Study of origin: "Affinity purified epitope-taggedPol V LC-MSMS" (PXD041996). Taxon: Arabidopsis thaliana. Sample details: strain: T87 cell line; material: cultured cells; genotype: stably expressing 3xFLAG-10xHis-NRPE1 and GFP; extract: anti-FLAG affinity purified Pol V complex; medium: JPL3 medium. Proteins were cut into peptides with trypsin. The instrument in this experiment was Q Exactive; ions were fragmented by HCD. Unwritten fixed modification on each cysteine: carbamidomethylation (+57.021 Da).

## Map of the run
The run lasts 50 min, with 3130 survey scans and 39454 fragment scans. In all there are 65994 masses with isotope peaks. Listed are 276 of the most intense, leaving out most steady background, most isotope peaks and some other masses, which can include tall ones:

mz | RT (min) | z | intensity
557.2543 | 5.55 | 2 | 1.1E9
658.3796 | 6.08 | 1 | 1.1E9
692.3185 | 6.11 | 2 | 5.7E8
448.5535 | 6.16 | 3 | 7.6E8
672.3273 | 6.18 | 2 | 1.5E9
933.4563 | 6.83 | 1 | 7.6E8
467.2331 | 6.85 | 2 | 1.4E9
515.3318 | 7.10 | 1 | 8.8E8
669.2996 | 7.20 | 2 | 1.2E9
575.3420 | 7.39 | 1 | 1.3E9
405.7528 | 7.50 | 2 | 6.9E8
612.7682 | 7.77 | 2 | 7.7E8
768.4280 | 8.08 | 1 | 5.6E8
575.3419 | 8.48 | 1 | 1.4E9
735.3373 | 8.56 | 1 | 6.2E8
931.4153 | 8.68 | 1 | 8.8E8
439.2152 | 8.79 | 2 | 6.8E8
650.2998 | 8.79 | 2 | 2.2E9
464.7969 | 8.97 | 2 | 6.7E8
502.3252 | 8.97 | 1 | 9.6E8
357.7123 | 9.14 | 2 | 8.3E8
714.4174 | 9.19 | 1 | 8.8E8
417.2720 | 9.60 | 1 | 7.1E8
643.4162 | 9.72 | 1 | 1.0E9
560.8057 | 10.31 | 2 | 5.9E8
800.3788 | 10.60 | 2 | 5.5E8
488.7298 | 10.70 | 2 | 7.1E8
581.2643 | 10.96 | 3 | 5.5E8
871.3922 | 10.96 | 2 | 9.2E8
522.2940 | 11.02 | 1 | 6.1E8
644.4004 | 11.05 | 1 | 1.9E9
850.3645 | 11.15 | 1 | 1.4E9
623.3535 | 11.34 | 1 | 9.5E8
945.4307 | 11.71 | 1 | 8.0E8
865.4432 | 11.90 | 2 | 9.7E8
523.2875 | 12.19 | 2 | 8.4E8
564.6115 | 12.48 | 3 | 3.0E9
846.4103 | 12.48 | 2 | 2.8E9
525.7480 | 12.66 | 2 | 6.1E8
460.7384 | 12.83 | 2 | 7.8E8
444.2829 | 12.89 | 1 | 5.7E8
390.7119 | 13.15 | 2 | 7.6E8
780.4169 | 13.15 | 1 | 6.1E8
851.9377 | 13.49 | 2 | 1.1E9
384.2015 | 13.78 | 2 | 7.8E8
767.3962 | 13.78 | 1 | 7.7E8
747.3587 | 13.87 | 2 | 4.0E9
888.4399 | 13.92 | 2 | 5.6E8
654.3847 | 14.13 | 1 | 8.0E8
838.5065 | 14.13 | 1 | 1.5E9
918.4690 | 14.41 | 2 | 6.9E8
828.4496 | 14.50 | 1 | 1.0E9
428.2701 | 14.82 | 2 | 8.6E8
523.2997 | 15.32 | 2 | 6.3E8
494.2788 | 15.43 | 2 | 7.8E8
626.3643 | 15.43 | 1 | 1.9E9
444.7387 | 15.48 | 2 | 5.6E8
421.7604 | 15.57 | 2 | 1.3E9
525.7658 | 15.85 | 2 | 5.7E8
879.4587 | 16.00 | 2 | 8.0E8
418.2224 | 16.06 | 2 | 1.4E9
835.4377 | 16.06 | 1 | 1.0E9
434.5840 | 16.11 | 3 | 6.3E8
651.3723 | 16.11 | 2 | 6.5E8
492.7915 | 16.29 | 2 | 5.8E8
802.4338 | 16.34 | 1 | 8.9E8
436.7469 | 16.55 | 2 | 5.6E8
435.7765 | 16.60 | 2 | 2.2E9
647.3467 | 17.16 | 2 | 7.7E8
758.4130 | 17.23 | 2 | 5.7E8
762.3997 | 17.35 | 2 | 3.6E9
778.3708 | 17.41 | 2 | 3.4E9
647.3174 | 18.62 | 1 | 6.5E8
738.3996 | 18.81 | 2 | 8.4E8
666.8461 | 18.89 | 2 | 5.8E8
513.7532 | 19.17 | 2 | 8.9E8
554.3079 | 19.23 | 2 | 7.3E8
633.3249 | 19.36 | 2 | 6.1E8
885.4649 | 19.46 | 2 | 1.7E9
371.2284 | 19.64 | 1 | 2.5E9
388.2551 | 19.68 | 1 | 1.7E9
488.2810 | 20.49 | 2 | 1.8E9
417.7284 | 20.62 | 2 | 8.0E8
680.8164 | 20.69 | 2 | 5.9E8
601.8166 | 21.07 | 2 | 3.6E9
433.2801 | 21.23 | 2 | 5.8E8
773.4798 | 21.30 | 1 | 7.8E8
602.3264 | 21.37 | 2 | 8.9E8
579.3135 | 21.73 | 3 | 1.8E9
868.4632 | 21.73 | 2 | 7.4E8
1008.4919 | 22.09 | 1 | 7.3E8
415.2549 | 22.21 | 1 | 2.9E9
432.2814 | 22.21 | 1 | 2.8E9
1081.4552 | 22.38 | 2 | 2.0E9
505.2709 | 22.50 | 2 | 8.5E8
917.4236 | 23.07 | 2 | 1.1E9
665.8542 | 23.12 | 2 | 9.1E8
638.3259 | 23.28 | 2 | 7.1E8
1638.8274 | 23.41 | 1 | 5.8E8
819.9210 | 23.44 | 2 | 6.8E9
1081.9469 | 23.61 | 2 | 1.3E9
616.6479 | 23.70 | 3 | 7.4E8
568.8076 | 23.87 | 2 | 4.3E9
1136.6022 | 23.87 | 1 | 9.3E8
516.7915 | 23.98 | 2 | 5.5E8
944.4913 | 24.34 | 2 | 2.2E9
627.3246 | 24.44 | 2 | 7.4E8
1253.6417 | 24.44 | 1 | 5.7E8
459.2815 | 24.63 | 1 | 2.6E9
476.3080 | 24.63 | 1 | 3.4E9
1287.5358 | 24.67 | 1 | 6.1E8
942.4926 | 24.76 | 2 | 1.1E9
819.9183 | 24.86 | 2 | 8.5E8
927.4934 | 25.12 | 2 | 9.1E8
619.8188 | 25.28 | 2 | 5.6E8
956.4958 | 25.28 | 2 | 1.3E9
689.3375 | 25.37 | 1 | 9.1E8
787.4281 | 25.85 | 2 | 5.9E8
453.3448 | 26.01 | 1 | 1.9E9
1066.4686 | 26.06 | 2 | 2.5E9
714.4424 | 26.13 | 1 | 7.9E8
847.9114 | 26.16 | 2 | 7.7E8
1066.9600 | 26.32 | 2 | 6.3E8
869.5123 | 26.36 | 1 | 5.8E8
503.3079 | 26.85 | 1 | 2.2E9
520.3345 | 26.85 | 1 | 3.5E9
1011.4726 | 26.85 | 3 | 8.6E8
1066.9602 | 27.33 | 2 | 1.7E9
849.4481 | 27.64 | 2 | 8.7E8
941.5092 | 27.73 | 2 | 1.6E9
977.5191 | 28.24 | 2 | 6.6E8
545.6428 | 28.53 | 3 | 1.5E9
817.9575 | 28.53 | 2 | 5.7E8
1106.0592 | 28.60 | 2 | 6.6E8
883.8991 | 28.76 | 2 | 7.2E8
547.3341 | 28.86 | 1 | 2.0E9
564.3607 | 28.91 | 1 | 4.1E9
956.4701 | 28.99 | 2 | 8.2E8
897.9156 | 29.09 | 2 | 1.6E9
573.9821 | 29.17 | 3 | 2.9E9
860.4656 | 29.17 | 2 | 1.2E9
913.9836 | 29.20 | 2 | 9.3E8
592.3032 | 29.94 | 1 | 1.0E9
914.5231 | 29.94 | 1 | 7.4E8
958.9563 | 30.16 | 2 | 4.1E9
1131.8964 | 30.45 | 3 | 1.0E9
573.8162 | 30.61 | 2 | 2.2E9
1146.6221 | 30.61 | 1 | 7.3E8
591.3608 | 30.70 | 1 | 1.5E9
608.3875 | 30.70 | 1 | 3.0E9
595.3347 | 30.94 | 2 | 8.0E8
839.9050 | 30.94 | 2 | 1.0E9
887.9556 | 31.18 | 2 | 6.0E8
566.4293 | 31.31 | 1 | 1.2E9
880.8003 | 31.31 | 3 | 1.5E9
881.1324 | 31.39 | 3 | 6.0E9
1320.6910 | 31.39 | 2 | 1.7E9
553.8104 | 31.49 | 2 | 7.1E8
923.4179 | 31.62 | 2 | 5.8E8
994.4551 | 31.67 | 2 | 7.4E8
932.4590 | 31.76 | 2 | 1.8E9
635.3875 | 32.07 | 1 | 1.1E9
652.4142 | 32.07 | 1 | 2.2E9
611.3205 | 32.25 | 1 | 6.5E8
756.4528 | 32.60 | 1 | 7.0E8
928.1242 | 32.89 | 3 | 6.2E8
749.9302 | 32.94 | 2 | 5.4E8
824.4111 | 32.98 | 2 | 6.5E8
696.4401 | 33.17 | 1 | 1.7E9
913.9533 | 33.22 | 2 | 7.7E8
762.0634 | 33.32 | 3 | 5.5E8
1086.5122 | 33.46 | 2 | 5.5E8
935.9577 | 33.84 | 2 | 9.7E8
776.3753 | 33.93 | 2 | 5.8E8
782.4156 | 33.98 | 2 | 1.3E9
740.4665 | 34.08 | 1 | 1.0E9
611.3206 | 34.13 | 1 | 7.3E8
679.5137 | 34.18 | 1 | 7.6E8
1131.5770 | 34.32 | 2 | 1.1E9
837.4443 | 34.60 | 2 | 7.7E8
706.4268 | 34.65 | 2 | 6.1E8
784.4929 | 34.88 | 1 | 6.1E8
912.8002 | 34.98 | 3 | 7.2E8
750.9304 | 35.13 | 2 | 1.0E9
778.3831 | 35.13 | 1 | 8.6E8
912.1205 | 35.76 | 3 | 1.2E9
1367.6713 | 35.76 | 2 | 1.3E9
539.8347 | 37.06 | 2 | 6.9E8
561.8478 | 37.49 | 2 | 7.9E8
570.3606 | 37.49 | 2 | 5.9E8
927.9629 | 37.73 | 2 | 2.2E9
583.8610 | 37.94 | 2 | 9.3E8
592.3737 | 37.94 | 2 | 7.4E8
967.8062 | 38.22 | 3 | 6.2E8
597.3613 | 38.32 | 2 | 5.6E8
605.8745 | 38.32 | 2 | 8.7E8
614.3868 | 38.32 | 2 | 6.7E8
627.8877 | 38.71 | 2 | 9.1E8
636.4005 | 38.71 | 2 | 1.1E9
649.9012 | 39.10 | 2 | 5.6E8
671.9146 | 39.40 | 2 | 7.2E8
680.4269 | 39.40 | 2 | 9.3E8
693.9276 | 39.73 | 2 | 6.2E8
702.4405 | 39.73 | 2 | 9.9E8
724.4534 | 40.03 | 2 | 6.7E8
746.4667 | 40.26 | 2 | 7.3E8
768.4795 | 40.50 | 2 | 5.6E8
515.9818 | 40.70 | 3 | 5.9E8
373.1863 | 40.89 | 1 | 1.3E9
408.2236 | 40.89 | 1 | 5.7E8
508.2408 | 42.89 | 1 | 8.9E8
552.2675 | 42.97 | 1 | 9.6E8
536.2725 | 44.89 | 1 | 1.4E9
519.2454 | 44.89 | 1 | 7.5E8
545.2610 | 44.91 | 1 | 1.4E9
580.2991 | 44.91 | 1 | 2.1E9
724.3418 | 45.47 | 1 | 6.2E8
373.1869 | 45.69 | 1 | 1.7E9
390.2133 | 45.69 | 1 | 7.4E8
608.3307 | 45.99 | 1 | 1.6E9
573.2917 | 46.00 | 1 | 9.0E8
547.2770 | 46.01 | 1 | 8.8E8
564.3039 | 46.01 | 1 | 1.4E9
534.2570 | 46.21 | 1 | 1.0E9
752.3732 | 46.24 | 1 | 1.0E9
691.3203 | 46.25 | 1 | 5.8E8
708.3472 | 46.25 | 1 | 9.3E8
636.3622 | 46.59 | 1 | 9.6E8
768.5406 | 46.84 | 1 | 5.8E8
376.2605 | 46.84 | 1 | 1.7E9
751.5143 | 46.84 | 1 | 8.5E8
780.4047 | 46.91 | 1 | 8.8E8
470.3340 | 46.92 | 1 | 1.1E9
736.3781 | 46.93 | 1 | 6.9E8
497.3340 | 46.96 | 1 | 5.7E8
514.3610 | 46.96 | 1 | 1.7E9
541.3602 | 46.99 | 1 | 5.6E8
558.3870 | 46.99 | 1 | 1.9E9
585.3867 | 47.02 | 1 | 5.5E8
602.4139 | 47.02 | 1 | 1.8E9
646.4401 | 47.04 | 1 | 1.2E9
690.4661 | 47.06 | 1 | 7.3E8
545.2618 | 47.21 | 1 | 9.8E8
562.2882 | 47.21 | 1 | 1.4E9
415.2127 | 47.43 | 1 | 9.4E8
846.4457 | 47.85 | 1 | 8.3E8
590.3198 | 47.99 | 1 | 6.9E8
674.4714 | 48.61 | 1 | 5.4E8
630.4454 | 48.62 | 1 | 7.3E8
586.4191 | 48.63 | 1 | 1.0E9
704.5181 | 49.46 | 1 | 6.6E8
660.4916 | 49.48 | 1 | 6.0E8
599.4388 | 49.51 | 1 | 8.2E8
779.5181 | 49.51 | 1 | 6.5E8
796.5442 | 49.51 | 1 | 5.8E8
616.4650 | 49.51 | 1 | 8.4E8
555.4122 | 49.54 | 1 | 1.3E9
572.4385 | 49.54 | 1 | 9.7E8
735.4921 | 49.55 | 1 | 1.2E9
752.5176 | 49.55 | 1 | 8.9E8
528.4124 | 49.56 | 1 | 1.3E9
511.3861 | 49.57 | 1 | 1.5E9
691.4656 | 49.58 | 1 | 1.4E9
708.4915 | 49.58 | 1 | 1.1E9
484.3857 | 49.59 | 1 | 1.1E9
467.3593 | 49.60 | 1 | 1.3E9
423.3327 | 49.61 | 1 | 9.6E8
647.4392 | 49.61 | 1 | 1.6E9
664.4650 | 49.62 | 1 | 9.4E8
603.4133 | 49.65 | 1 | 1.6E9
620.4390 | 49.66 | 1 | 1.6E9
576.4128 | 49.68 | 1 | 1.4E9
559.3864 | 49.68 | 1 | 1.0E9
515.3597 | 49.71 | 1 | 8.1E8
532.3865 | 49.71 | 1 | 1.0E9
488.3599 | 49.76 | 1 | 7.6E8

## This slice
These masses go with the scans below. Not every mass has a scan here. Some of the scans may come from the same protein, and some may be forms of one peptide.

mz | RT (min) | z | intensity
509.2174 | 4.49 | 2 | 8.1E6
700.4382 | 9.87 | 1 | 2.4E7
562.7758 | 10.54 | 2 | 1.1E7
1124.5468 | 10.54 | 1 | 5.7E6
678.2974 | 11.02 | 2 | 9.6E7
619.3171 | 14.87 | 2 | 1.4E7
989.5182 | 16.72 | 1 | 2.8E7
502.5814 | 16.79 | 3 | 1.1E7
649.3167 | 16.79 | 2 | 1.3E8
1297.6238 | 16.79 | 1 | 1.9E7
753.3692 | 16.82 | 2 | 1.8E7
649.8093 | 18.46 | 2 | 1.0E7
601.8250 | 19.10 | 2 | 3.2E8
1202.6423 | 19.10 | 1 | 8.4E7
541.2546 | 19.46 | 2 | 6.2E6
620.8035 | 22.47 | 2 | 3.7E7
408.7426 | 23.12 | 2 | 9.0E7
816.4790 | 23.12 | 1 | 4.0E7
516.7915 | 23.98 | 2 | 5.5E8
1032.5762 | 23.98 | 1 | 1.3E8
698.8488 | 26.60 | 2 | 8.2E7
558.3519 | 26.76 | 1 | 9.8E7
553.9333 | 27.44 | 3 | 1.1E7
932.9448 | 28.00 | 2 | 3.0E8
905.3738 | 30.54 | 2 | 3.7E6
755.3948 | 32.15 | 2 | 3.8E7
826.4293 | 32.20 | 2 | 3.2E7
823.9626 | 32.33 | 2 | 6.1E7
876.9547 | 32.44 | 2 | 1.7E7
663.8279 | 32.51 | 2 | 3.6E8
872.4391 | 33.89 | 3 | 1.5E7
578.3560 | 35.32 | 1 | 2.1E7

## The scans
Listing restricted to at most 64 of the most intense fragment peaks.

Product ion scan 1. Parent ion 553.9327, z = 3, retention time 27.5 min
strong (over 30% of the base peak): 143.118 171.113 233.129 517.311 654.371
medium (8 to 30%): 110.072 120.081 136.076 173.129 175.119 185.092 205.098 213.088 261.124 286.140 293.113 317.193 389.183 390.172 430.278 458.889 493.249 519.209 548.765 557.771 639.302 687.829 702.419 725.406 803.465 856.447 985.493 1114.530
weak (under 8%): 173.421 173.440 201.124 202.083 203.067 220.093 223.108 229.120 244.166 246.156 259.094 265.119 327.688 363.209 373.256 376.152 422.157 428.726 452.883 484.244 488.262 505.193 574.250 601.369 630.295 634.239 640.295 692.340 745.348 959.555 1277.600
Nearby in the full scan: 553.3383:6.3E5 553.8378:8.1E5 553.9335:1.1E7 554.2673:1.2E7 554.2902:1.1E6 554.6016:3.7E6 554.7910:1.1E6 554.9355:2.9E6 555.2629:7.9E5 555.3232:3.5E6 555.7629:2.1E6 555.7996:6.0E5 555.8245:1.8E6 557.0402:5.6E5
Leading candidate: GLDPYEEMAHSIAAR
Match confidence: very high, 99%
From: DNA-directed RNA polymerase V subunit 1 (NRPE1, Q5D869)
Matched peaks:
  110.072 imm H
  136.076 imm Y
  143.118 a2
  171.113 b2
  173.129 int SI-CO
  175.119 y1
  185.092 int DP-CO
  201.124 int SI
  213.088 int DP
  229.120 int LD
  233.129 int PY-CO
  246.156 y2
  259.094 int EE
  261.124 int PY
  265.119 int YE-CO
  286.140 b3
  293.113 int YE
  317.193 y3
  327.688 y6++
  363.209 y7++
  376.152 int DPY
  422.157 int YEE
  428.726 y8++
  430.278 y4
  458.889 y12+++
  484.244 y9-H2O++
  493.249 y9++
  505.193 int DPYE
  517.311 y5
  519.209 int PYEE
  548.765 y10-H2O++
  557.771 y10++
  630.295 y11-H2O++
  639.302 y11++
  654.371 y6
  687.829 y12++
  725.406 y7
  745.348 y13++
  856.447 y8
  985.493 y9
  1114.530 y10
  1277.600 y11

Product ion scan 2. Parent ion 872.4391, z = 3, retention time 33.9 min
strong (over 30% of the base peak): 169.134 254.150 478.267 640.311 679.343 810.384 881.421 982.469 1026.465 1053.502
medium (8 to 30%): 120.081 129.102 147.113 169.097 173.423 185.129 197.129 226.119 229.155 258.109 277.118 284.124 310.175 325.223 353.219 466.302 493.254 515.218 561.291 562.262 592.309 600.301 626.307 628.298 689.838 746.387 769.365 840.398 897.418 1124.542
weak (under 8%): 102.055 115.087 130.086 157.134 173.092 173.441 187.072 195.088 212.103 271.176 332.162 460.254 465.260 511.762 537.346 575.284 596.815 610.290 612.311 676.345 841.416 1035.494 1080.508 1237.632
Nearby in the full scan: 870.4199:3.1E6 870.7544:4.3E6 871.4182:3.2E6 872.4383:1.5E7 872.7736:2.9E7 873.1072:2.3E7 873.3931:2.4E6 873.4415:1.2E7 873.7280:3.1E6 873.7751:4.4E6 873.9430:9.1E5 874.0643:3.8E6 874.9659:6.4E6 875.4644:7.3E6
Leading candidate: GHQGLFEAGEPVGVLAATAMSNPAYK
Match confidence: very high, 99%
From: DNA-directed RNA polymerase V subunit 1 (NRPE1, Q5D869)
Matched peaks:
  102.055 imm E
  120.081 imm F
  129.102 y1-H2O
  130.086 y1-NH3
  147.113 y1
  157.134 int LA-CO
  169.097 int PA
  169.134 int PV-CO
  173.092 int AT
  185.129 int LA
  187.072 int GE
  195.088 b2
  197.129 int PV
  212.103 int NP
  254.150 int PVG
  258.109 int EAG
  277.118 int FE
  284.124 int GEP
  310.175 y2
  332.162 int PAY
  353.219 int PVGV
  460.254 y4-H2O
  465.260 a5
  466.302 int PVGVL
  478.267 y4
  493.254 b5
  562.262 b11++
  575.284 y5-NH3
  592.309 y5
  640.311 b6
  679.343 y6
  689.838 b14++
  746.387 b15++
  769.365 b7
  810.384 y7
  840.398 b8
  881.421 y8
  897.418 b9
  982.469 y9
  1026.465 b10
  1035.494 y10-H2O
  1053.502 y10
  1124.542 y11
  1237.632 y12

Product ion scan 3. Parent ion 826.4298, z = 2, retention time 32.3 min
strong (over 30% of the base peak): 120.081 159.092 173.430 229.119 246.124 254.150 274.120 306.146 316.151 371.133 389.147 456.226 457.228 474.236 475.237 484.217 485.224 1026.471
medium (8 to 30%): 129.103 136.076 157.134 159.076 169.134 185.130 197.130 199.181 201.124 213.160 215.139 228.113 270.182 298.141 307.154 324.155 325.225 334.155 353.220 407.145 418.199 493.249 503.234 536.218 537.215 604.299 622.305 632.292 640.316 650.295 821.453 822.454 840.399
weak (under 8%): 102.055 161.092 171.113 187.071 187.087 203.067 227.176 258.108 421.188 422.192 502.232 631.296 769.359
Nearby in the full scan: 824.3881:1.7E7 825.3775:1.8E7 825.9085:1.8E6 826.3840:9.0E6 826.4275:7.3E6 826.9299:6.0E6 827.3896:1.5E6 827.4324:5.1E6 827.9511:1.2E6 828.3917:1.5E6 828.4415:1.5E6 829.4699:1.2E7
Against scan 2, this peptide measures about 963.45 Da lighter. Shared peaks include scan 2's b5, b6, b7, b8 and b10. Shifted by that mass: scan 2's y11 to 161.092 (y2 here).
Leading candidate: GHQGLFEAGEPVGVLAA
Match confidence: moderate, 75%
From: DNA-directed RNA polymerase V subunit 1 (NRPE1, Q5D869), if the peptide is right
Matched peaks:
  102.055 imm E
  120.081 imm F
  161.092 y2
  475.237 b5-H2O
  493.249 b5
  622.305 b6-H2O
  631.296 b13-H2O++
  640.316 b6
  769.359 b7
  840.399 b8
  1026.471 b10

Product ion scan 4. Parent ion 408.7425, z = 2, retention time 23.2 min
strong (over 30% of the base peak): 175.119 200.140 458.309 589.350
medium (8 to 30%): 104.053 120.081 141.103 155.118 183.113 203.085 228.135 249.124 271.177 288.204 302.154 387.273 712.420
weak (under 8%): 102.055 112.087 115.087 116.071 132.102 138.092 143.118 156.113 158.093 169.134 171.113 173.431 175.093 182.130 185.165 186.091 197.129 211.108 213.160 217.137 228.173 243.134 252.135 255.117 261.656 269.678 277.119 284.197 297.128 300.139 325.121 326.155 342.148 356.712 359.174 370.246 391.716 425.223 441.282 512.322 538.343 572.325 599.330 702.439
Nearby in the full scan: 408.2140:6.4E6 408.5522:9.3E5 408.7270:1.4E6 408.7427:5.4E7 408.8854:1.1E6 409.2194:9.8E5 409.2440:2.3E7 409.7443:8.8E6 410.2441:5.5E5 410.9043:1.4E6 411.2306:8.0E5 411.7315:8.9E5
Leading candidate: NLMAVLR
Match confidence: very high, 99%
From: DNA-directed RNA polymerase V subunit 1 (NRPE1, Q5D869)
Matched peaks:
  104.053 imm M
  112.087 imm R-NH3
  143.118 int AV-CO
  158.093 y1-NH3
  171.113 int AV
  175.119 y1
  185.165 int VL-CO
  200.140 a2
  203.085 int MA
  211.108 b2-NH3
  213.160 int VL
  228.135 b2
  271.177 y2-NH3
  284.197 int AVL
  288.204 y2
  302.154 int MAV
  342.148 b3-NH3
  359.174 b3
  370.246 y3-NH3
  387.273 y3
  441.282 y4-NH3
  458.309 y4
  572.325 y5-NH3
  589.350 y5
  702.439 y6

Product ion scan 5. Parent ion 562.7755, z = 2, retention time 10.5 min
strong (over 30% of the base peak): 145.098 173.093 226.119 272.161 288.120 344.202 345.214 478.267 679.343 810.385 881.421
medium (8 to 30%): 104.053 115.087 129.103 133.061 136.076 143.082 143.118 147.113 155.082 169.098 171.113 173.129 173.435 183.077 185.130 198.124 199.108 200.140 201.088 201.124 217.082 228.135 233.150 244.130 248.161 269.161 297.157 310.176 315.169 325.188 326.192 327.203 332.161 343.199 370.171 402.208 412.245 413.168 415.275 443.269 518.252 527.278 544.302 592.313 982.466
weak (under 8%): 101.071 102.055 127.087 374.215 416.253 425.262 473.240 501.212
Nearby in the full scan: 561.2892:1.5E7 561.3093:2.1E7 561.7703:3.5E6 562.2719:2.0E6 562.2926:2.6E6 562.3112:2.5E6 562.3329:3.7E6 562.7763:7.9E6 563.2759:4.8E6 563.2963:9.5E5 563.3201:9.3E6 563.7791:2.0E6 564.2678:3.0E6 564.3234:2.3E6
Against scan 2, this peptide measures about 1490.76 Da lighter. Shared peaks include that scan's y1, y2, y4, y5, y6, y7, y8 and y9.
Leading candidate: AATAMSNPAYK
Match confidence: very high, 99%
From: DNA-directed RNA polymerase V subunit 1 (NRPE1, Q5D869)
Matched peaks:
  104.053 imm M
  115.087 a2
  129.103 y1-H2O
  136.076 imm Y
  143.082 b2
  147.113 y1
  226.119 b3-H2O
  244.130 b3
  297.157 b4-H2O
  310.176 y2
  315.169 b4
  332.161 int PAY
  370.171 int SNPA
  478.267 y4
  518.252 y10-H2O++
  592.313 y5
  679.343 y6
  810.385 y7
  881.421 y8
  982.466 y9

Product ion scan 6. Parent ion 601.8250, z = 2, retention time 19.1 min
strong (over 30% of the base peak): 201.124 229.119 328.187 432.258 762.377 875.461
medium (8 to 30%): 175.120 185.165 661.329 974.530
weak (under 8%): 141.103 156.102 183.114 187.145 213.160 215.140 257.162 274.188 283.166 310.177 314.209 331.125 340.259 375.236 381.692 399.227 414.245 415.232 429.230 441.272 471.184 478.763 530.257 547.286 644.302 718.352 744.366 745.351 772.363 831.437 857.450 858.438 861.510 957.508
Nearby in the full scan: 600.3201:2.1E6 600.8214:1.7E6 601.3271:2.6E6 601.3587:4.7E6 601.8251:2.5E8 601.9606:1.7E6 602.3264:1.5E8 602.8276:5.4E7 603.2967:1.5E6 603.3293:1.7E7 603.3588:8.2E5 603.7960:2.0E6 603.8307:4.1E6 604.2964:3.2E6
Leading candidate: DIVITNDGTVR
Match confidence: very high, 99%
From: DNA-directed RNA polymerase V subunit 1 (NRPE1, Q5D869)
Matched peaks:
  175.120 y1
  185.165 int IV-CO
  187.145 int IT-CO
  201.124 a2
  213.160 int IV
  215.140 int IT
  229.119 b2
  257.162 y2-NH3
  274.188 y2
  310.177 b3-H2O
  314.209 int VIT
  328.187 b3
  331.125 int TND
  375.236 y3
  381.692 y7++
  414.245 y4-H2O
  415.232 y4-NH3
  429.230 y8-H2O++
  432.258 y4
  441.272 b4
  478.763 y9-H2O++
  530.257 y5-NH3
  547.286 y5
  644.302 y6-NH3
  661.329 y6
  744.366 y7-H2O
  745.351 y7-NH3
  762.377 y7
  857.450 y8-H2O
  858.438 y8-NH3
  875.461 y8
  957.508 y9-NH3
  974.530 y9

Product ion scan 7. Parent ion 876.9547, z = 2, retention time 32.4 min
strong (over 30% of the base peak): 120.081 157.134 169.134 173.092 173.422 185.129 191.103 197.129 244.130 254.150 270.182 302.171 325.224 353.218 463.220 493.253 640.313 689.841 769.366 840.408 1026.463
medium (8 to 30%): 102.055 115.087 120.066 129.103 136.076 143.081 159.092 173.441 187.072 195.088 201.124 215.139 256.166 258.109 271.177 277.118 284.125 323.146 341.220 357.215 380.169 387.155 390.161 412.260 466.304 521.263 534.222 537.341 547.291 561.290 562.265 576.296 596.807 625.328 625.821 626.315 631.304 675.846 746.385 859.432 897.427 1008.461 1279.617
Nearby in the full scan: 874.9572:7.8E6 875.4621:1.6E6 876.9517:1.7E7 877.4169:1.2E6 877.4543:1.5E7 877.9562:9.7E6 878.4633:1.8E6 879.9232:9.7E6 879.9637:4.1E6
Relative to scan 2, this peptide measures about 862.40 Da lighter. Shared peaks include that scan's b6, b7, b8, b9, b10, b11++, b14++ and b15++. Shifted by that mass: scan 2's y9 to 120.066 (y1 here), y10 to 191.103 (y2 here).
Leading candidate: GHQGLFEAGEPVGVLAAT
Match confidence: very high, 99%
From: DNA-directed RNA polymerase V subunit 1 (NRPE1, Q5D869)
Matched peaks:
  102.055 y1-H2O
  120.066 y1
  120.081 imm F
  173.092 y2-H2O
  191.103 y2
  195.088 b2
  244.130 y3-H2O
  254.150 int PVG
  256.166 int VGV
  258.109 int EAG
  270.182 int GVL
  284.125 int GEP
  323.146 b3
  341.220 int GVLA
  353.218 int PVGV
  357.215 y4-H2O
  380.169 b4
  387.155 int EAGE
  466.304 int PVGVL
  493.253 b5
  537.341 int PVGVLA
  562.265 b11++
  631.304 b13-H2O++
  640.313 b6
  689.841 b14++
  746.385 b15++
  769.366 b7
  840.408 b8
  897.427 b9
  1008.461 b10-H2O
  1026.463 b10
  1279.617 b13

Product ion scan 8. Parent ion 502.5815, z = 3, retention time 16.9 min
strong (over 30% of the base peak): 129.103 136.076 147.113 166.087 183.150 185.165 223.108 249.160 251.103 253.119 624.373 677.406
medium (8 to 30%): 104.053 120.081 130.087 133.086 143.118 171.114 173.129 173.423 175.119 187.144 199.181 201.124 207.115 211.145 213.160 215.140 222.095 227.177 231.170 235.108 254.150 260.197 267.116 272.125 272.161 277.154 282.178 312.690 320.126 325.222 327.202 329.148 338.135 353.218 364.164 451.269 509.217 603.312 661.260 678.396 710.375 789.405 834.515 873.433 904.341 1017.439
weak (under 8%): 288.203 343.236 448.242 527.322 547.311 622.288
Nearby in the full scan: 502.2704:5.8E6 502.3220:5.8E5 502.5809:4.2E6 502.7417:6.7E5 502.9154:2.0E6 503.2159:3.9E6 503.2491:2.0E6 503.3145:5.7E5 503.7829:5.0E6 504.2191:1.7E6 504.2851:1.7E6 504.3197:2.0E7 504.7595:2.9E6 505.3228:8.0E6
Leading candidate: VILYLNECHCGK
Match confidence: very high, 99%
From: DNA-directed RNA polymerase V subunit 1 (NRPE1, Q5D869)
Matched peaks:
  129.103 y1-H2O
  130.087 y1-NH3
  136.076 imm Y
  147.113 y1
  185.165 a2
  213.160 b2
  364.164 y3
  509.217 y8++
  661.260 y5
  904.341 y7

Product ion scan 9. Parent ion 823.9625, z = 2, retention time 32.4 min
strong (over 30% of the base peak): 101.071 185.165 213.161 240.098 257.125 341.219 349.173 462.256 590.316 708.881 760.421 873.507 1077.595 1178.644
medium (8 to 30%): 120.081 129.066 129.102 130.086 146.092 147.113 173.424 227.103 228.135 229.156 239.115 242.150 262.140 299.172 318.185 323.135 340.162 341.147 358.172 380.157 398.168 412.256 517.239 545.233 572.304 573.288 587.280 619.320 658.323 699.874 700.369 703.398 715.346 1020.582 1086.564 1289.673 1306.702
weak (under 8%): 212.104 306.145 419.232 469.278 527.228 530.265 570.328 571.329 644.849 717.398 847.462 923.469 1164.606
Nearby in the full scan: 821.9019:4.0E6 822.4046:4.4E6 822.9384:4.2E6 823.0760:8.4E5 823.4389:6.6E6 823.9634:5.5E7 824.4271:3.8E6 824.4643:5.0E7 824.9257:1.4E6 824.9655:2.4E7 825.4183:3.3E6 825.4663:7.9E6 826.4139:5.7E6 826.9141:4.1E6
Leading candidate: LVQQTGFLGLQLSDK
Match confidence: very high, 99%
From: DNA-directed RNA polymerase V subunit 1 (NRPE1, Q5D869)
Matched peaks:
  101.071 imm Q
  120.081 imm F
  129.102 y1-H2O
  130.086 y1-NH3
  147.113 y1
  185.165 a2
  213.161 b2
  228.135 int VQ
  242.150 int LQ
  257.125 int QQ
  262.140 y2
  299.172 int GLQ
  306.145 int TGF
  318.185 int GFL
  340.162 int QQT-H2O
  341.219 b3
  349.173 y3
  358.172 int QQT
  412.256 int LGLQ
  419.232 int TGFL
  462.256 y4
  469.278 b4
  570.328 b5
  572.304 y5-H2O
  573.288 y5-NH3
  590.316 y5
  644.849 y12-H2O++
  703.398 y6
  708.881 y13-H2O++
  760.421 y7
  873.507 y8
  1020.582 y9
  1077.595 y10
  1178.644 y11
  1289.673 y12-NH3
  1306.702 y12

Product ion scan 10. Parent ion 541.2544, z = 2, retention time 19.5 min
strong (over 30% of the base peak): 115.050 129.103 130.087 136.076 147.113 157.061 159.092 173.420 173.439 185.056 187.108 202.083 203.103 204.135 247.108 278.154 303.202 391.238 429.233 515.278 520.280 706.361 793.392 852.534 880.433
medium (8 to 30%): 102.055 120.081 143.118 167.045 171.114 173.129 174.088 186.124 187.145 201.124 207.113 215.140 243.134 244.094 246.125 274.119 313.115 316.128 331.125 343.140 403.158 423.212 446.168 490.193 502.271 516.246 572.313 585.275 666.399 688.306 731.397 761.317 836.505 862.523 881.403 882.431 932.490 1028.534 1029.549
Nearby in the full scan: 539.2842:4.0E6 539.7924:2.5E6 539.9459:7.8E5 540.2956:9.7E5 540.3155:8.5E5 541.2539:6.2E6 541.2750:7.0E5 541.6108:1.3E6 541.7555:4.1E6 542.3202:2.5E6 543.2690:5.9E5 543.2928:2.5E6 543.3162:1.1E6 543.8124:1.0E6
Leading candidate: SNSSWELMK
Match confidence: very high, 99%
From: DNA-directed RNA polymerase V subunit 1 (NRPE1, Q5D869)
Matched peaks:
  102.055 imm E
  129.103 y1-H2O
  130.087 y1-NH3
  147.113 y1
  159.092 imm W
  174.088 a2
  185.056 b2-NH3
  202.083 b2
  278.154 y2
  391.238 y3
  490.193 int SSWE
  502.271 y4-H2O
  516.246 int SWEL
  520.280 y4
  706.361 y5
  793.392 y6
  880.433 y7

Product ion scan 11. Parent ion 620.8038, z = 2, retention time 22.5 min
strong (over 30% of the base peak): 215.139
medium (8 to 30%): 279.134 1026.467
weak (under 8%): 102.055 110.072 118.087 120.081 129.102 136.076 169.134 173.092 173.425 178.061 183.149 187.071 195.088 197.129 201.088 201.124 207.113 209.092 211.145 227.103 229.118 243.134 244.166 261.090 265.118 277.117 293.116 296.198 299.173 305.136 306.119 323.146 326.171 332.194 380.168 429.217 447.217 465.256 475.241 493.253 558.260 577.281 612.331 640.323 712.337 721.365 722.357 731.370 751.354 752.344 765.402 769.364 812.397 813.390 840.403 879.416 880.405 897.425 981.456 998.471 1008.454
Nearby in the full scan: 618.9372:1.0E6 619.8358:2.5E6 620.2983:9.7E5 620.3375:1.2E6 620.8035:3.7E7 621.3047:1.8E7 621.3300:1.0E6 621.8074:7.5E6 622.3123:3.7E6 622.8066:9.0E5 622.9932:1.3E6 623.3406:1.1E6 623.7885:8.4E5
Compared with scan 7, this peptide measures about 512.30 Da lighter. Shared peaks include scan 7's b3, b4, b5, b6, b7, b8, b9 and b10.
Leading candidate: GHQGLFEAGEPV
Match confidence: very high, 99%
From: DNA-directed RNA polymerase V subunit 1 (NRPE1, Q5D869)
Matched peaks:
  102.055 imm E
  110.072 imm H
  118.087 y1
  120.081 imm F
  173.092 int EA-CO
  187.071 int GE
  195.088 b2
  197.129 y2-H2O
  201.088 int EA
  209.092 int EP-H2O
  215.139 y2
  227.103 int EP
  277.117 int FE
  299.173 int QGL
  305.136 b3-H2O
  306.119 b3-NH3
  323.146 b3
  326.171 y3-H2O
  380.168 b4
  465.256 a5
  475.241 b5-H2O
  493.253 b5
  612.331 a6
  640.323 b6
  751.354 b7-H2O
  752.344 b7-NH3
  769.364 b7
  840.403 b8
  879.416 b9-H2O
  880.405 b9-NH3
  897.425 b9
  998.471 a10
  1008.454 b10-H2O
  1026.467 b10

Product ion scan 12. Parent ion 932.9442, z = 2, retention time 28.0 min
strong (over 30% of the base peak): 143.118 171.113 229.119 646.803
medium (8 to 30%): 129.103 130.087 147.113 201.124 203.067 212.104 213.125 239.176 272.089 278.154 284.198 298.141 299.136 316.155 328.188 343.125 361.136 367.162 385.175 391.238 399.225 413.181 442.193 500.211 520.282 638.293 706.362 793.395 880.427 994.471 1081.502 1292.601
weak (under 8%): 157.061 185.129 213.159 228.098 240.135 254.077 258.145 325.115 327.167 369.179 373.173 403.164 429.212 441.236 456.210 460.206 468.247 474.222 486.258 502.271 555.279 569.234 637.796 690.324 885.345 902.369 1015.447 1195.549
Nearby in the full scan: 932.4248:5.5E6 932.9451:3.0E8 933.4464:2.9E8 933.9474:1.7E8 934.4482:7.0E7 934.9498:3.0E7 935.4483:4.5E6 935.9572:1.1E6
Relative to scan 10, the neutral mass is about 783.38 Da heavier. The peaks in common include that scan's y1, y2, y3, y4, y5, y6 and y7.
Leading candidate: AVLDSSPNSNSSWELMK
Match confidence: very high, 99%
From: DNA-directed RNA polymerase V subunit 1 (NRPE1, Q5D869)
Matched peaks:
  129.103 y1-H2O
  130.087 y1-NH3
  143.118 a2
  147.113 y1
  171.113 b2
  201.124 int LD-CO
  203.067 int DS
  212.104 int PN
  213.159 int VL
  229.119 int LD
  278.154 y2
  284.198 b3
  299.136 int SPN
  328.188 int VLD
  391.238 y3
  399.225 b4
  403.164 int SWE
  413.181 int PNSN
  429.212 int WEL
  468.247 b5-H2O
  486.258 b5
  500.211 int PNSNS
  502.271 y4-H2O
  520.282 y4
  555.279 b6-H2O
  637.796 y11-H2O++
  638.293 y11-NH3++
  646.803 y11++
  690.324 y12++
  706.362 y5
  793.395 y6
  880.427 y7
  994.471 y8
  1081.502 y9
  1195.549 y10
  1292.601 y11

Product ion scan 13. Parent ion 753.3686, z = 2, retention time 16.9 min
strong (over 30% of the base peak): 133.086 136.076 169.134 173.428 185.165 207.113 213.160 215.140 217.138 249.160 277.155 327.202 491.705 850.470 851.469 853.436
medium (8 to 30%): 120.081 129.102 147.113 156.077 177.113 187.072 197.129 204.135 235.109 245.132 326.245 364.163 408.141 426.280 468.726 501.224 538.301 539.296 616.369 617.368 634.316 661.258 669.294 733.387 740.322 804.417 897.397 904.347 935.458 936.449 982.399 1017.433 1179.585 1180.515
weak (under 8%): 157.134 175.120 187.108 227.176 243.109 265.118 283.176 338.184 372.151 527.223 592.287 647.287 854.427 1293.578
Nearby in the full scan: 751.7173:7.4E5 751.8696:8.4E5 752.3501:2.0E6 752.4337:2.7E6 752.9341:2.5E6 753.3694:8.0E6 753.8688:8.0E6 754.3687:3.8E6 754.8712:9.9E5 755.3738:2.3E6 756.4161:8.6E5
Same neutral mass as scan 8, in a different charge state and at about the same time. Recurring here: that scan's b2, y1, y3, y5 and y7.
Leading candidate: VILYLNECHCGK
Match confidence: very high, 99%
From: DNA-directed RNA polymerase V subunit 1 (NRPE1, Q5D869)
Matched peaks:
  129.102 y1-H2O
  136.076 imm Y
  147.113 y1
  185.165 a2
  187.108 y2-NH3
  204.135 y2
  213.160 b2
  326.245 b3
  364.163 y3
  501.224 y4
  647.287 y10++
  661.258 y5
  904.347 y7
  1017.433 y8
  1293.578 y10

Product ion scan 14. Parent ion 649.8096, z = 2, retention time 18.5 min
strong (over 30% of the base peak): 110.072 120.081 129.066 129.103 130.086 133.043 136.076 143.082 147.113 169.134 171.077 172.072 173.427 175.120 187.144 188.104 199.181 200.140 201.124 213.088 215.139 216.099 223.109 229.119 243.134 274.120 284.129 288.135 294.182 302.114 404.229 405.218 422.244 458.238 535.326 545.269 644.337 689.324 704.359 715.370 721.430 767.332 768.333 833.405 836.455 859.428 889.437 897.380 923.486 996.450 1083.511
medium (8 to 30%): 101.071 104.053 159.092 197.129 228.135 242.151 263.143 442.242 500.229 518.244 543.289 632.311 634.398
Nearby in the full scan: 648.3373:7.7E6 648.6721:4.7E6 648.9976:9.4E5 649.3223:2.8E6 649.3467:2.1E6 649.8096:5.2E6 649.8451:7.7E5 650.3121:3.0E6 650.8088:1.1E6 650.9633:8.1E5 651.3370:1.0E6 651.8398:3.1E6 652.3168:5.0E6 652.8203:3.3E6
Leading candidate: NTCSN[+0.9840]SVIQFK
Match confidence: very high, 99%
From: DNA-directed RNA polymerase V subunit 1 (NRPE1, Q5D869)
Matched peaks:
  101.071 imm Q
  120.081 imm F
  129.103 y1-H2O
  130.086 y1-NH3
  133.043 imm C(cam)
  147.113 y1
  188.104 a2
  216.099 b2
  294.182 y2
  404.229 y3-H2O
  405.218 y3-NH3
  422.244 y3
  535.326 y4
  634.398 y5
  721.430 y6
  836.455 y7
  923.486 y8
  1083.511 y9

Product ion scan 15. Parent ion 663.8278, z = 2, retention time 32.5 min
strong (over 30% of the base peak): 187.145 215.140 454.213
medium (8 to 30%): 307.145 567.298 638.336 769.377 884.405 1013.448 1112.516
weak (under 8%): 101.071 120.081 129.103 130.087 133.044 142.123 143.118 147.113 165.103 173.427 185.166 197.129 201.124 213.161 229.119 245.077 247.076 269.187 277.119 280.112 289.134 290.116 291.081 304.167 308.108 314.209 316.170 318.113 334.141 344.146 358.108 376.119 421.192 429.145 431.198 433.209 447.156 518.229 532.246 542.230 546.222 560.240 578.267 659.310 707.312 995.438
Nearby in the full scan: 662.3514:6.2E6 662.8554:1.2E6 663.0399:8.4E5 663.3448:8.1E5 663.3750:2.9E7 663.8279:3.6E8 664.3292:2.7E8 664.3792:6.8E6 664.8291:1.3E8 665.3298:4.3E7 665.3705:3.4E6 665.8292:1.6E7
Leading candidate: TLVEDMAIFCK
Match confidence: very high, 99%
From: DNA-directed RNA polymerase V subunit 1 (NRPE1, Q5D869)
Matched peaks:
  120.081 imm F
  129.103 y1-H2O
  130.087 y1-NH3
  133.044 imm C(cam)
  147.113 y1
  185.166 int LV-CO
  187.145 a2
  197.129 b2-H2O
  201.124 int VE-CO
  213.161 int LV
  215.140 b2
  229.119 int VE
  245.077 int ED
  247.076 int DM
  280.112 int FC-CO
  289.134 y2-H2O
  290.116 y2-NH3
  307.145 y2
  308.108 int FC
  314.209 b3
  316.170 int MAI
  318.113 int DMA
  344.146 int VED
  358.108 int EDM-H2O
  376.119 int EDM
  421.192 int IFC
  431.198 int DMAI
  447.156 int EDMA
  454.213 y3
  567.298 y4
  638.336 y5
  769.377 y6
  884.405 y7
  995.438 y8-H2O
  1013.448 y8
  1112.516 y9

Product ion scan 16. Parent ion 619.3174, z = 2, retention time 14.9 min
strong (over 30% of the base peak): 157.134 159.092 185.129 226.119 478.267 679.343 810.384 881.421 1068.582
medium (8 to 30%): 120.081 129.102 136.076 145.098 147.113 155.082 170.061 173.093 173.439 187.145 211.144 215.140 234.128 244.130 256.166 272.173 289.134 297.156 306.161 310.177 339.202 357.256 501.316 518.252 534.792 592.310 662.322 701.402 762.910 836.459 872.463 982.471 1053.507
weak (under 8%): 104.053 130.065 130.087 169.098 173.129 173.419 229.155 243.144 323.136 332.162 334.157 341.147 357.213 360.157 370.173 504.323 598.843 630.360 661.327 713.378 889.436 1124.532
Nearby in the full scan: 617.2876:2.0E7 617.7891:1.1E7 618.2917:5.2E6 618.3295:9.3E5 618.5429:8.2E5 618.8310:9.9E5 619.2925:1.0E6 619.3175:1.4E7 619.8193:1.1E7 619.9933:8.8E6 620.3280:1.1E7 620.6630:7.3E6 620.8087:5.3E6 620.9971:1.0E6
Relative to scan 5, the neutral mass is about 113.08 Da heavier. The peaks in common include scan 5's y1, y2, y4, y5, y6, y7, y8 and y9. Shifted by that mass: scan 5's b2 to 256.166 (b3 here), b3 to 357.213 (b4 here).
Leading candidate: LAATAMSNPAYK
Match confidence: very high, 99%
From: DNA-directed RNA polymerase V subunit 1 (NRPE1, Q5D869)
Matched peaks:
  104.053 imm M
  129.102 y1-H2O
  130.087 y1-NH3
  136.076 imm Y
  145.098 int AT-CO
  147.113 y1
  155.082 int AT-H2O
  157.134 a2
  169.098 int PA
  173.093 int AT
  185.129 b2
  226.119 int AAT-H2O
  244.130 int AAT
  256.166 b3
  310.177 y2
  332.162 int PAY
  339.202 b4-H2O
  357.213 b4
  370.173 int SNPA
  478.267 y4
  518.252 y10-H2O++
  592.310 y5
  661.327 y6-H2O
  662.322 y6-NH3
  679.343 y6
  810.384 y7
  881.421 y8
  982.471 y9
  1053.507 y10

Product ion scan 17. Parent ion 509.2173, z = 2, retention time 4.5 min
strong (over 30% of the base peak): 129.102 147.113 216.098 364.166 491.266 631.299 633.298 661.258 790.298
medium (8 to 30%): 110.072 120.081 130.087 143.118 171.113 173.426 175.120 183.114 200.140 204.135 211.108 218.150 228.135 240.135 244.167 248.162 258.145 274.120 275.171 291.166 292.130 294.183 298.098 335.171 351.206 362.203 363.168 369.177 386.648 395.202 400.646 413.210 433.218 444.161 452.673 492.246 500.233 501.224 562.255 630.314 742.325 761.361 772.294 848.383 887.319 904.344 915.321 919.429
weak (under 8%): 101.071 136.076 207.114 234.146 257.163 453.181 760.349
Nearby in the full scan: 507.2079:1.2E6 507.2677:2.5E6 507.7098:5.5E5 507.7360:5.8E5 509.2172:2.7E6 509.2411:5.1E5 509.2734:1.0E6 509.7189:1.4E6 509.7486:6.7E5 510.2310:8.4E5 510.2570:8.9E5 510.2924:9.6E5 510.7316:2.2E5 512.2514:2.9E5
Compared with scan 13, this peptide measures about 488.30 Da lighter. Recurring here: that scan's y1, y2, y3, y4, y5 and y7.
Leading candidate: LNECHCGK
Match confidence: very high, 99%
From: DNA-directed RNA polymerase V subunit 1 (NRPE1, Q5D869)
Matched peaks:
  110.072 imm H
  129.102 y1-H2O
  130.087 y1-NH3
  147.113 y1
  200.140 a2
  204.135 y2
  211.108 b2-NH3
  228.135 b2
  364.166 y3
  386.648 y6-H2O++
  444.161 y7-NH3++
  452.673 y7++
  501.224 y4
  661.258 y5
  772.294 y6-H2O
  790.298 y6
  887.319 y7-NH3
  904.344 y7

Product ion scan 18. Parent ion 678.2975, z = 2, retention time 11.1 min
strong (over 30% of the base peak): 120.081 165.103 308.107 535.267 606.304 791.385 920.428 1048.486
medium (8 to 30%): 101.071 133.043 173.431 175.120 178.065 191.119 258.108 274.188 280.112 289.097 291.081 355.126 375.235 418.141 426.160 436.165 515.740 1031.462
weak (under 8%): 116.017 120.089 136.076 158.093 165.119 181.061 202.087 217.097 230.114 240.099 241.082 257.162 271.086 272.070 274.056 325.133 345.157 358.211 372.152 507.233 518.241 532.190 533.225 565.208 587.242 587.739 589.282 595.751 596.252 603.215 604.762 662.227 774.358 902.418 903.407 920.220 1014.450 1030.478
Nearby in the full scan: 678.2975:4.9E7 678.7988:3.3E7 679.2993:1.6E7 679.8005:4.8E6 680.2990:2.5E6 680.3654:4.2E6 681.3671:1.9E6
Leading candidate: FCQENAACTVR
Match confidence: very high, 99%
From: DNA-directed RNA polymerase V subunit 1 (NRPE1, Q5D869)
Matched peaks:
  101.071 imm Q
  120.081 imm F
  133.043 imm C(cam)
  158.093 y1-NH3
  175.120 y1
  230.114 int QE-CO
  240.099 int QE-H2O
  257.162 y2-NH3
  258.108 int QE
  274.188 y2
  280.112 a2
  289.097 int CQ
  308.107 b2
  358.211 y3-NH3
  372.152 int QEN
  375.235 y3
  418.141 int CQE
  436.165 b3
  515.740 y9-H2O++
  518.241 y4-NH3
  535.267 y4
  565.208 b4
  589.282 y5-NH3
  595.751 y10-H2O++
  596.252 y10-NH3++
  604.762 y10++
  606.304 y5
  662.227 b5-NH3
  774.358 y7-NH3
  791.385 y7
  902.418 y8-H2O
  903.407 y8-NH3
  920.428 y8
  1030.478 y9-H2O
  1031.462 y9-NH3
  1048.486 y9

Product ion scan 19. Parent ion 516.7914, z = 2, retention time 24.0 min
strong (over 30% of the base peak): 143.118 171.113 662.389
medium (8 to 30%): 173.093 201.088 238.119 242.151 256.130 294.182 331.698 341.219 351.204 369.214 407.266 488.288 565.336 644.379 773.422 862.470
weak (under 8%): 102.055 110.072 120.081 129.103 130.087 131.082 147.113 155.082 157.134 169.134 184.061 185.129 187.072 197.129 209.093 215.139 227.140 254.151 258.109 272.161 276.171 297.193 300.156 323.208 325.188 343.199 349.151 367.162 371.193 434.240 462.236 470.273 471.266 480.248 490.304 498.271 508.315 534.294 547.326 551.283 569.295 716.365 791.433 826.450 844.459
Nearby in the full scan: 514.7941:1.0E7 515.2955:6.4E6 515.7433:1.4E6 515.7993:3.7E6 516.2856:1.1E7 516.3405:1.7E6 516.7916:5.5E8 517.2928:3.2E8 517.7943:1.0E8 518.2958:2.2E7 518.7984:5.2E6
Leading candidate: GLAEPGTLFK
Match confidence: very high, 99%
From: DNA-directed RNA polymerase V subunit 1 (NRPE1, Q5D869)
Matched peaks:
  102.055 imm E
  120.081 imm F
  129.103 y1-H2O
  130.087 y1-NH3
  143.118 a2
  147.113 y1
  155.082 int PG
  157.134 int LA-CO
  171.113 b2
  173.093 int AE-CO
  185.129 int LA
  197.129 int TL-H2O
  201.088 int AE
  215.139 int TL
  238.119 int PGT-H2O
  242.151 b3
  254.151 int GTL-H2O
  256.130 int PGT
  272.161 int GTL
  276.171 y2-H2O
  294.182 y2
  331.698 y6++
  343.199 a4
  369.214 int PGTL
  371.193 b4
  407.266 y3
  490.304 y4-H2O
  508.315 y4
  547.326 y5-H2O
  565.336 y5
  644.379 y6-H2O
  662.389 y6
  773.422 y7-H2O
  791.433 y7
  844.459 y8-H2O
  862.470 y8

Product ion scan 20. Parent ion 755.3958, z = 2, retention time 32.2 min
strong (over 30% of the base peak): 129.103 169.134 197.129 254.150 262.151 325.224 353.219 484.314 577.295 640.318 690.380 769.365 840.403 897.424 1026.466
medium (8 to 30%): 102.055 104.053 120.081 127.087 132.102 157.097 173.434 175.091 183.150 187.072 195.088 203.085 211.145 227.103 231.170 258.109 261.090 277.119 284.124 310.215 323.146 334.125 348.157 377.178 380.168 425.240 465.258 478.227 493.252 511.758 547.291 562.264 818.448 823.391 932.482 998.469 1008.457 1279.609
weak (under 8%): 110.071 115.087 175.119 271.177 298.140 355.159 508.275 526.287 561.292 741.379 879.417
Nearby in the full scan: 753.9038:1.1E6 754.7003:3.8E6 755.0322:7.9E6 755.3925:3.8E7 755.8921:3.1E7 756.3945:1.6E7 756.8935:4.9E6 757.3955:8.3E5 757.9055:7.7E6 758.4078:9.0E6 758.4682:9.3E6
Relative to scan 7, this peptide measures about 243.12 Da lighter. Recurring here: scan 7's b5, b6, b7, b8, b9, b10, b11++ and b13.
Leading candidate: GHQGLFEAGEPVGVL
Match confidence: high, 90%
From: DNA-directed RNA polymerase V subunit 1 (NRPE1, Q5D869)
Matched peaks:
  102.055 imm E
  110.071 imm H
  120.081 imm F
  132.102 y1
  195.088 b2
  231.170 y2
  254.150 int PVG
  258.109 int EAG
  284.124 int GEP
  323.146 b3
  348.157 int FEA
  353.219 int PVGV
  380.168 b4
  465.258 a5
  484.314 y5
  493.252 b5
  562.264 b11++
  640.318 b6
  769.365 b7
  840.403 b8
  879.417 b9-H2O
  897.424 b9
  998.469 a10
  1008.457 b10-H2O
  1026.466 b10
  1279.609 b13

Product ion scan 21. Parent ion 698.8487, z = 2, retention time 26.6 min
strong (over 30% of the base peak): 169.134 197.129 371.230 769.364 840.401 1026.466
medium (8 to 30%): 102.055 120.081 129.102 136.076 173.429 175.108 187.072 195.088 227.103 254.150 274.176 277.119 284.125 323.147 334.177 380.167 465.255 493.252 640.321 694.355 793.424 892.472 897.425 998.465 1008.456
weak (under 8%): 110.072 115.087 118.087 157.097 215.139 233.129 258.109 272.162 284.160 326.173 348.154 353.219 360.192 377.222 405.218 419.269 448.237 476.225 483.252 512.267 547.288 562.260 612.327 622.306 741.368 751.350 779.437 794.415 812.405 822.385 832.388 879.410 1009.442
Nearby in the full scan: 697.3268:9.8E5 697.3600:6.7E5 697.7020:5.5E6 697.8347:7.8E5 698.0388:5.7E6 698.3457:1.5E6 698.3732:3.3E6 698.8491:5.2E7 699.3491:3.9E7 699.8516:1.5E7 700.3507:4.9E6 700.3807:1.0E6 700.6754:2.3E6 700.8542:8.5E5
Compared with scan 20, this peptide measures about 113.09 Da lighter. Recurring here: scan 20's b4, b5, b6, b7, b8, b9, b10 and b11++. Shifted by that mass: scan 20's y5 to 371.230 (y4 here).
Leading candidate: GHQGLFEAGEPVGV
Match confidence: very high, 99%
From: DNA-directed RNA polymerase V subunit 1 (NRPE1, Q5D869)
Matched peaks:
  102.055 imm E
  110.072 imm H
  118.087 y1
  120.081 imm F
  157.097 y2-H2O
  169.134 int PV-CO
  175.108 y2
  187.072 int GE
  195.088 b2
  197.129 int PV
  227.103 int EP
  254.150 int PVG
  258.109 int EAG
  274.176 y3
  277.119 int FE
  284.125 int GEP
  323.147 b3
  326.173 int EPV
  348.154 int FEA
  353.219 y4-H2O
  371.230 y4
  380.167 b4
  465.255 a5
  476.225 b5-NH3
  493.252 b5
  562.260 b11++
  612.327 a6
  622.306 b6-H2O
  640.321 b6
  741.368 a7
  751.350 b7-H2O
  769.364 b7
  812.405 a8
  822.385 b8-H2O
  840.401 b8
  879.410 b9-H2O
  897.425 b9
  998.465 a10
  1008.456 b10-H2O
  1009.442 b10-NH3
  1026.466 b10

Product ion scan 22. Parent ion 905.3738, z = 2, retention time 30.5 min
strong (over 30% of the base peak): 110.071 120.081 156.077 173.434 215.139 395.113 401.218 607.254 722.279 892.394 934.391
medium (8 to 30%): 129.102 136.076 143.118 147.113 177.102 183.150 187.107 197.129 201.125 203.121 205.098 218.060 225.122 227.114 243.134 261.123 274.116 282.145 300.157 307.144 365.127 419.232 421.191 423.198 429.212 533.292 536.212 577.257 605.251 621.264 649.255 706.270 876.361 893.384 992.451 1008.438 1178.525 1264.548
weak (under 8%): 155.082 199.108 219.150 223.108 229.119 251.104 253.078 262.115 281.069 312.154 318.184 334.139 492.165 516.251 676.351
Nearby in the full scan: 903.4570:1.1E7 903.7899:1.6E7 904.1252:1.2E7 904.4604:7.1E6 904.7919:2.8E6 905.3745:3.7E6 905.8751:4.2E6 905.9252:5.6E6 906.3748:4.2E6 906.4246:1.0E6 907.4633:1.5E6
Leading candidate: GCFFHGLDPYEEMAH
Match confidence: very high, 99%
From: DNA-directed RNA polymerase V subunit 1 (NRPE1, Q5D869)
Matched peaks:
  110.071 imm H
  120.081 imm F
  136.076 imm Y
  156.077 y1
  218.060 b2
  227.114 y2
  365.127 b3
  423.198 int HGLD
  621.264 a5
  649.255 b5
  706.270 b6
  876.361 y7
  934.391 b8

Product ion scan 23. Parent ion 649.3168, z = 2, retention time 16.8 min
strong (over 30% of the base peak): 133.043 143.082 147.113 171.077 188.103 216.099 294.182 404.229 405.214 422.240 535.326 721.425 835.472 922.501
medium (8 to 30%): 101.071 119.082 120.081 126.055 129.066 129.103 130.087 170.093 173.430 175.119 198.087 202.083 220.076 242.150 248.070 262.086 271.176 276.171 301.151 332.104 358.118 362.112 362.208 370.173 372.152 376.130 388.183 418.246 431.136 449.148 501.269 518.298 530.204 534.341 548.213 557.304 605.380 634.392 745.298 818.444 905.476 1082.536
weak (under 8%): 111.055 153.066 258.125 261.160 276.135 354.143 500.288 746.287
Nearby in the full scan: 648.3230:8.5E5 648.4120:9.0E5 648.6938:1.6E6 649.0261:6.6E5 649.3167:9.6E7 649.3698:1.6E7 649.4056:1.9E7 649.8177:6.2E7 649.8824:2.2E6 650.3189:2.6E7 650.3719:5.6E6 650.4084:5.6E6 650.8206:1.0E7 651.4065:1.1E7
Compared with scan 14, this peptide measures about 0.99 Da lighter. Recurring here: that scan's b2, y1, y2, y3, y4, y5 and y6. Shifted by that mass: scan 14's y7 to 835.472, y8 to 922.501, y9 to 1082.536.
Leading candidate: NTCSNSVIQFK
Match confidence: very high, 99%
From: DNA-directed RNA polymerase V subunit 1 (NRPE1, Q5D869)
Matched peaks:
  101.071 imm Q
  120.081 imm F
  129.103 y1-H2O
  130.087 y1-NH3
  133.043 imm C(cam)
  147.113 y1
  188.103 a2
  198.087 b2-H2O
  202.083 int SN
  216.099 b2
  220.076 int CS-CO
  242.150 int IQ
  248.070 int CS
  262.086 int TC
  276.135 int QF
  276.171 y2-H2O
  294.182 y2
  301.151 int NSV
  358.118 b3-H2O
  362.112 int CSN
  376.130 b3
  388.183 int SNSV
  404.229 y3-H2O
  405.214 y3-NH3
  422.240 y3
  449.148 int CSNS
  518.298 y4-NH3
  535.326 y4
  634.392 y5
  721.425 y6
  745.298 b7-H2O
  818.444 y7-NH3
  835.472 y7
  905.476 y8-NH3
  922.501 y8
  1082.536 y9

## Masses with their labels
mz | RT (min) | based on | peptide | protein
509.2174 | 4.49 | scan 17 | LNECHCGK | NRPE1
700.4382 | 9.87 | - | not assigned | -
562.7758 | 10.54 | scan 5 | AATAMSNPAYK | NRPE1
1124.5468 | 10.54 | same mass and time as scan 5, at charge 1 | AATAMSNPAYK | NRPE1
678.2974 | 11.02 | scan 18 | FCQENAACTVR | NRPE1
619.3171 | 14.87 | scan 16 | LAATAMSNPAYK | NRPE1
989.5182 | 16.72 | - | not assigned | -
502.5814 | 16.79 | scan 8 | VILYLNECHCGK | NRPE1
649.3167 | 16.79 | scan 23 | NTCSNSVIQFK | NRPE1
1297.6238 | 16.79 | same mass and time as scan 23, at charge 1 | NTCSNSVIQFK | NRPE1
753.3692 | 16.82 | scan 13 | VILYLNECHCGK | NRPE1
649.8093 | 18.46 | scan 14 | NTCSN[+0.9840]SVIQFK | NRPE1
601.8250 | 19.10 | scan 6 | DIVITNDGTVR | NRPE1
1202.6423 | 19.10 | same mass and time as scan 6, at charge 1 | DIVITNDGTVR | NRPE1
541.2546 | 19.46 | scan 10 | SNSSWELMK | NRPE1
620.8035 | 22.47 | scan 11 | GHQGLFEAGEPV | NRPE1
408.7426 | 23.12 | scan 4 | NLMAVLR | NRPE1
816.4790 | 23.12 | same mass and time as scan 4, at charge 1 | NLMAVLR | NRPE1
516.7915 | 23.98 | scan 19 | GLAEPGTLFK | NRPE1
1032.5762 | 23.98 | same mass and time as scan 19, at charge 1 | GLAEPGTLFK | NRPE1
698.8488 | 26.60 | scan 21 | GHQGLFEAGEPVGV | NRPE1
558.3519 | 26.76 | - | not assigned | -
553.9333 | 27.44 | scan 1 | GLDPYEEMAHSIAAR | NRPE1
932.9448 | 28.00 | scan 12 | AVLDSSPNSNSSWELMK | NRPE1
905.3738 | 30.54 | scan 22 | GCFFHGLDPYEEMAH | NRPE1
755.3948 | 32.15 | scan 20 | GHQGLFEAGEPVGVL | NRPE1
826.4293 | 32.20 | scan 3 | GHQGLFEAGEPVGVLAA (uncertain) | NRPE1, if the peptide is right
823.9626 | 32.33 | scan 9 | LVQQTGFLGLQLSDK | NRPE1
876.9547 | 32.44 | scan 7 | GHQGLFEAGEPVGVLAAT | NRPE1
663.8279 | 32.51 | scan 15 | TLVEDMAIFCK | NRPE1
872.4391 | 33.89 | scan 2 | GHQGLFEAGEPVGVLAATAMSNPAYK | NRPE1
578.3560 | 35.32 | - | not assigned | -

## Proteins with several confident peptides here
- Scans 1, 2, 4, 5, 6, 7, 8, 9, 10, 11, 12, 13, 14, 15, 16, 17, 18, 19, 20, 21, 22 and 23: 20 peptides of DNA-directed RNA polymerase V subunit 1 (NRPE1, Q5D869). These scans cover residues 695-709, 716-726, 743-762, 771-809, 817-859, 877-888 and 890-900 of its 1976 residues. Scan 3 may belong here too.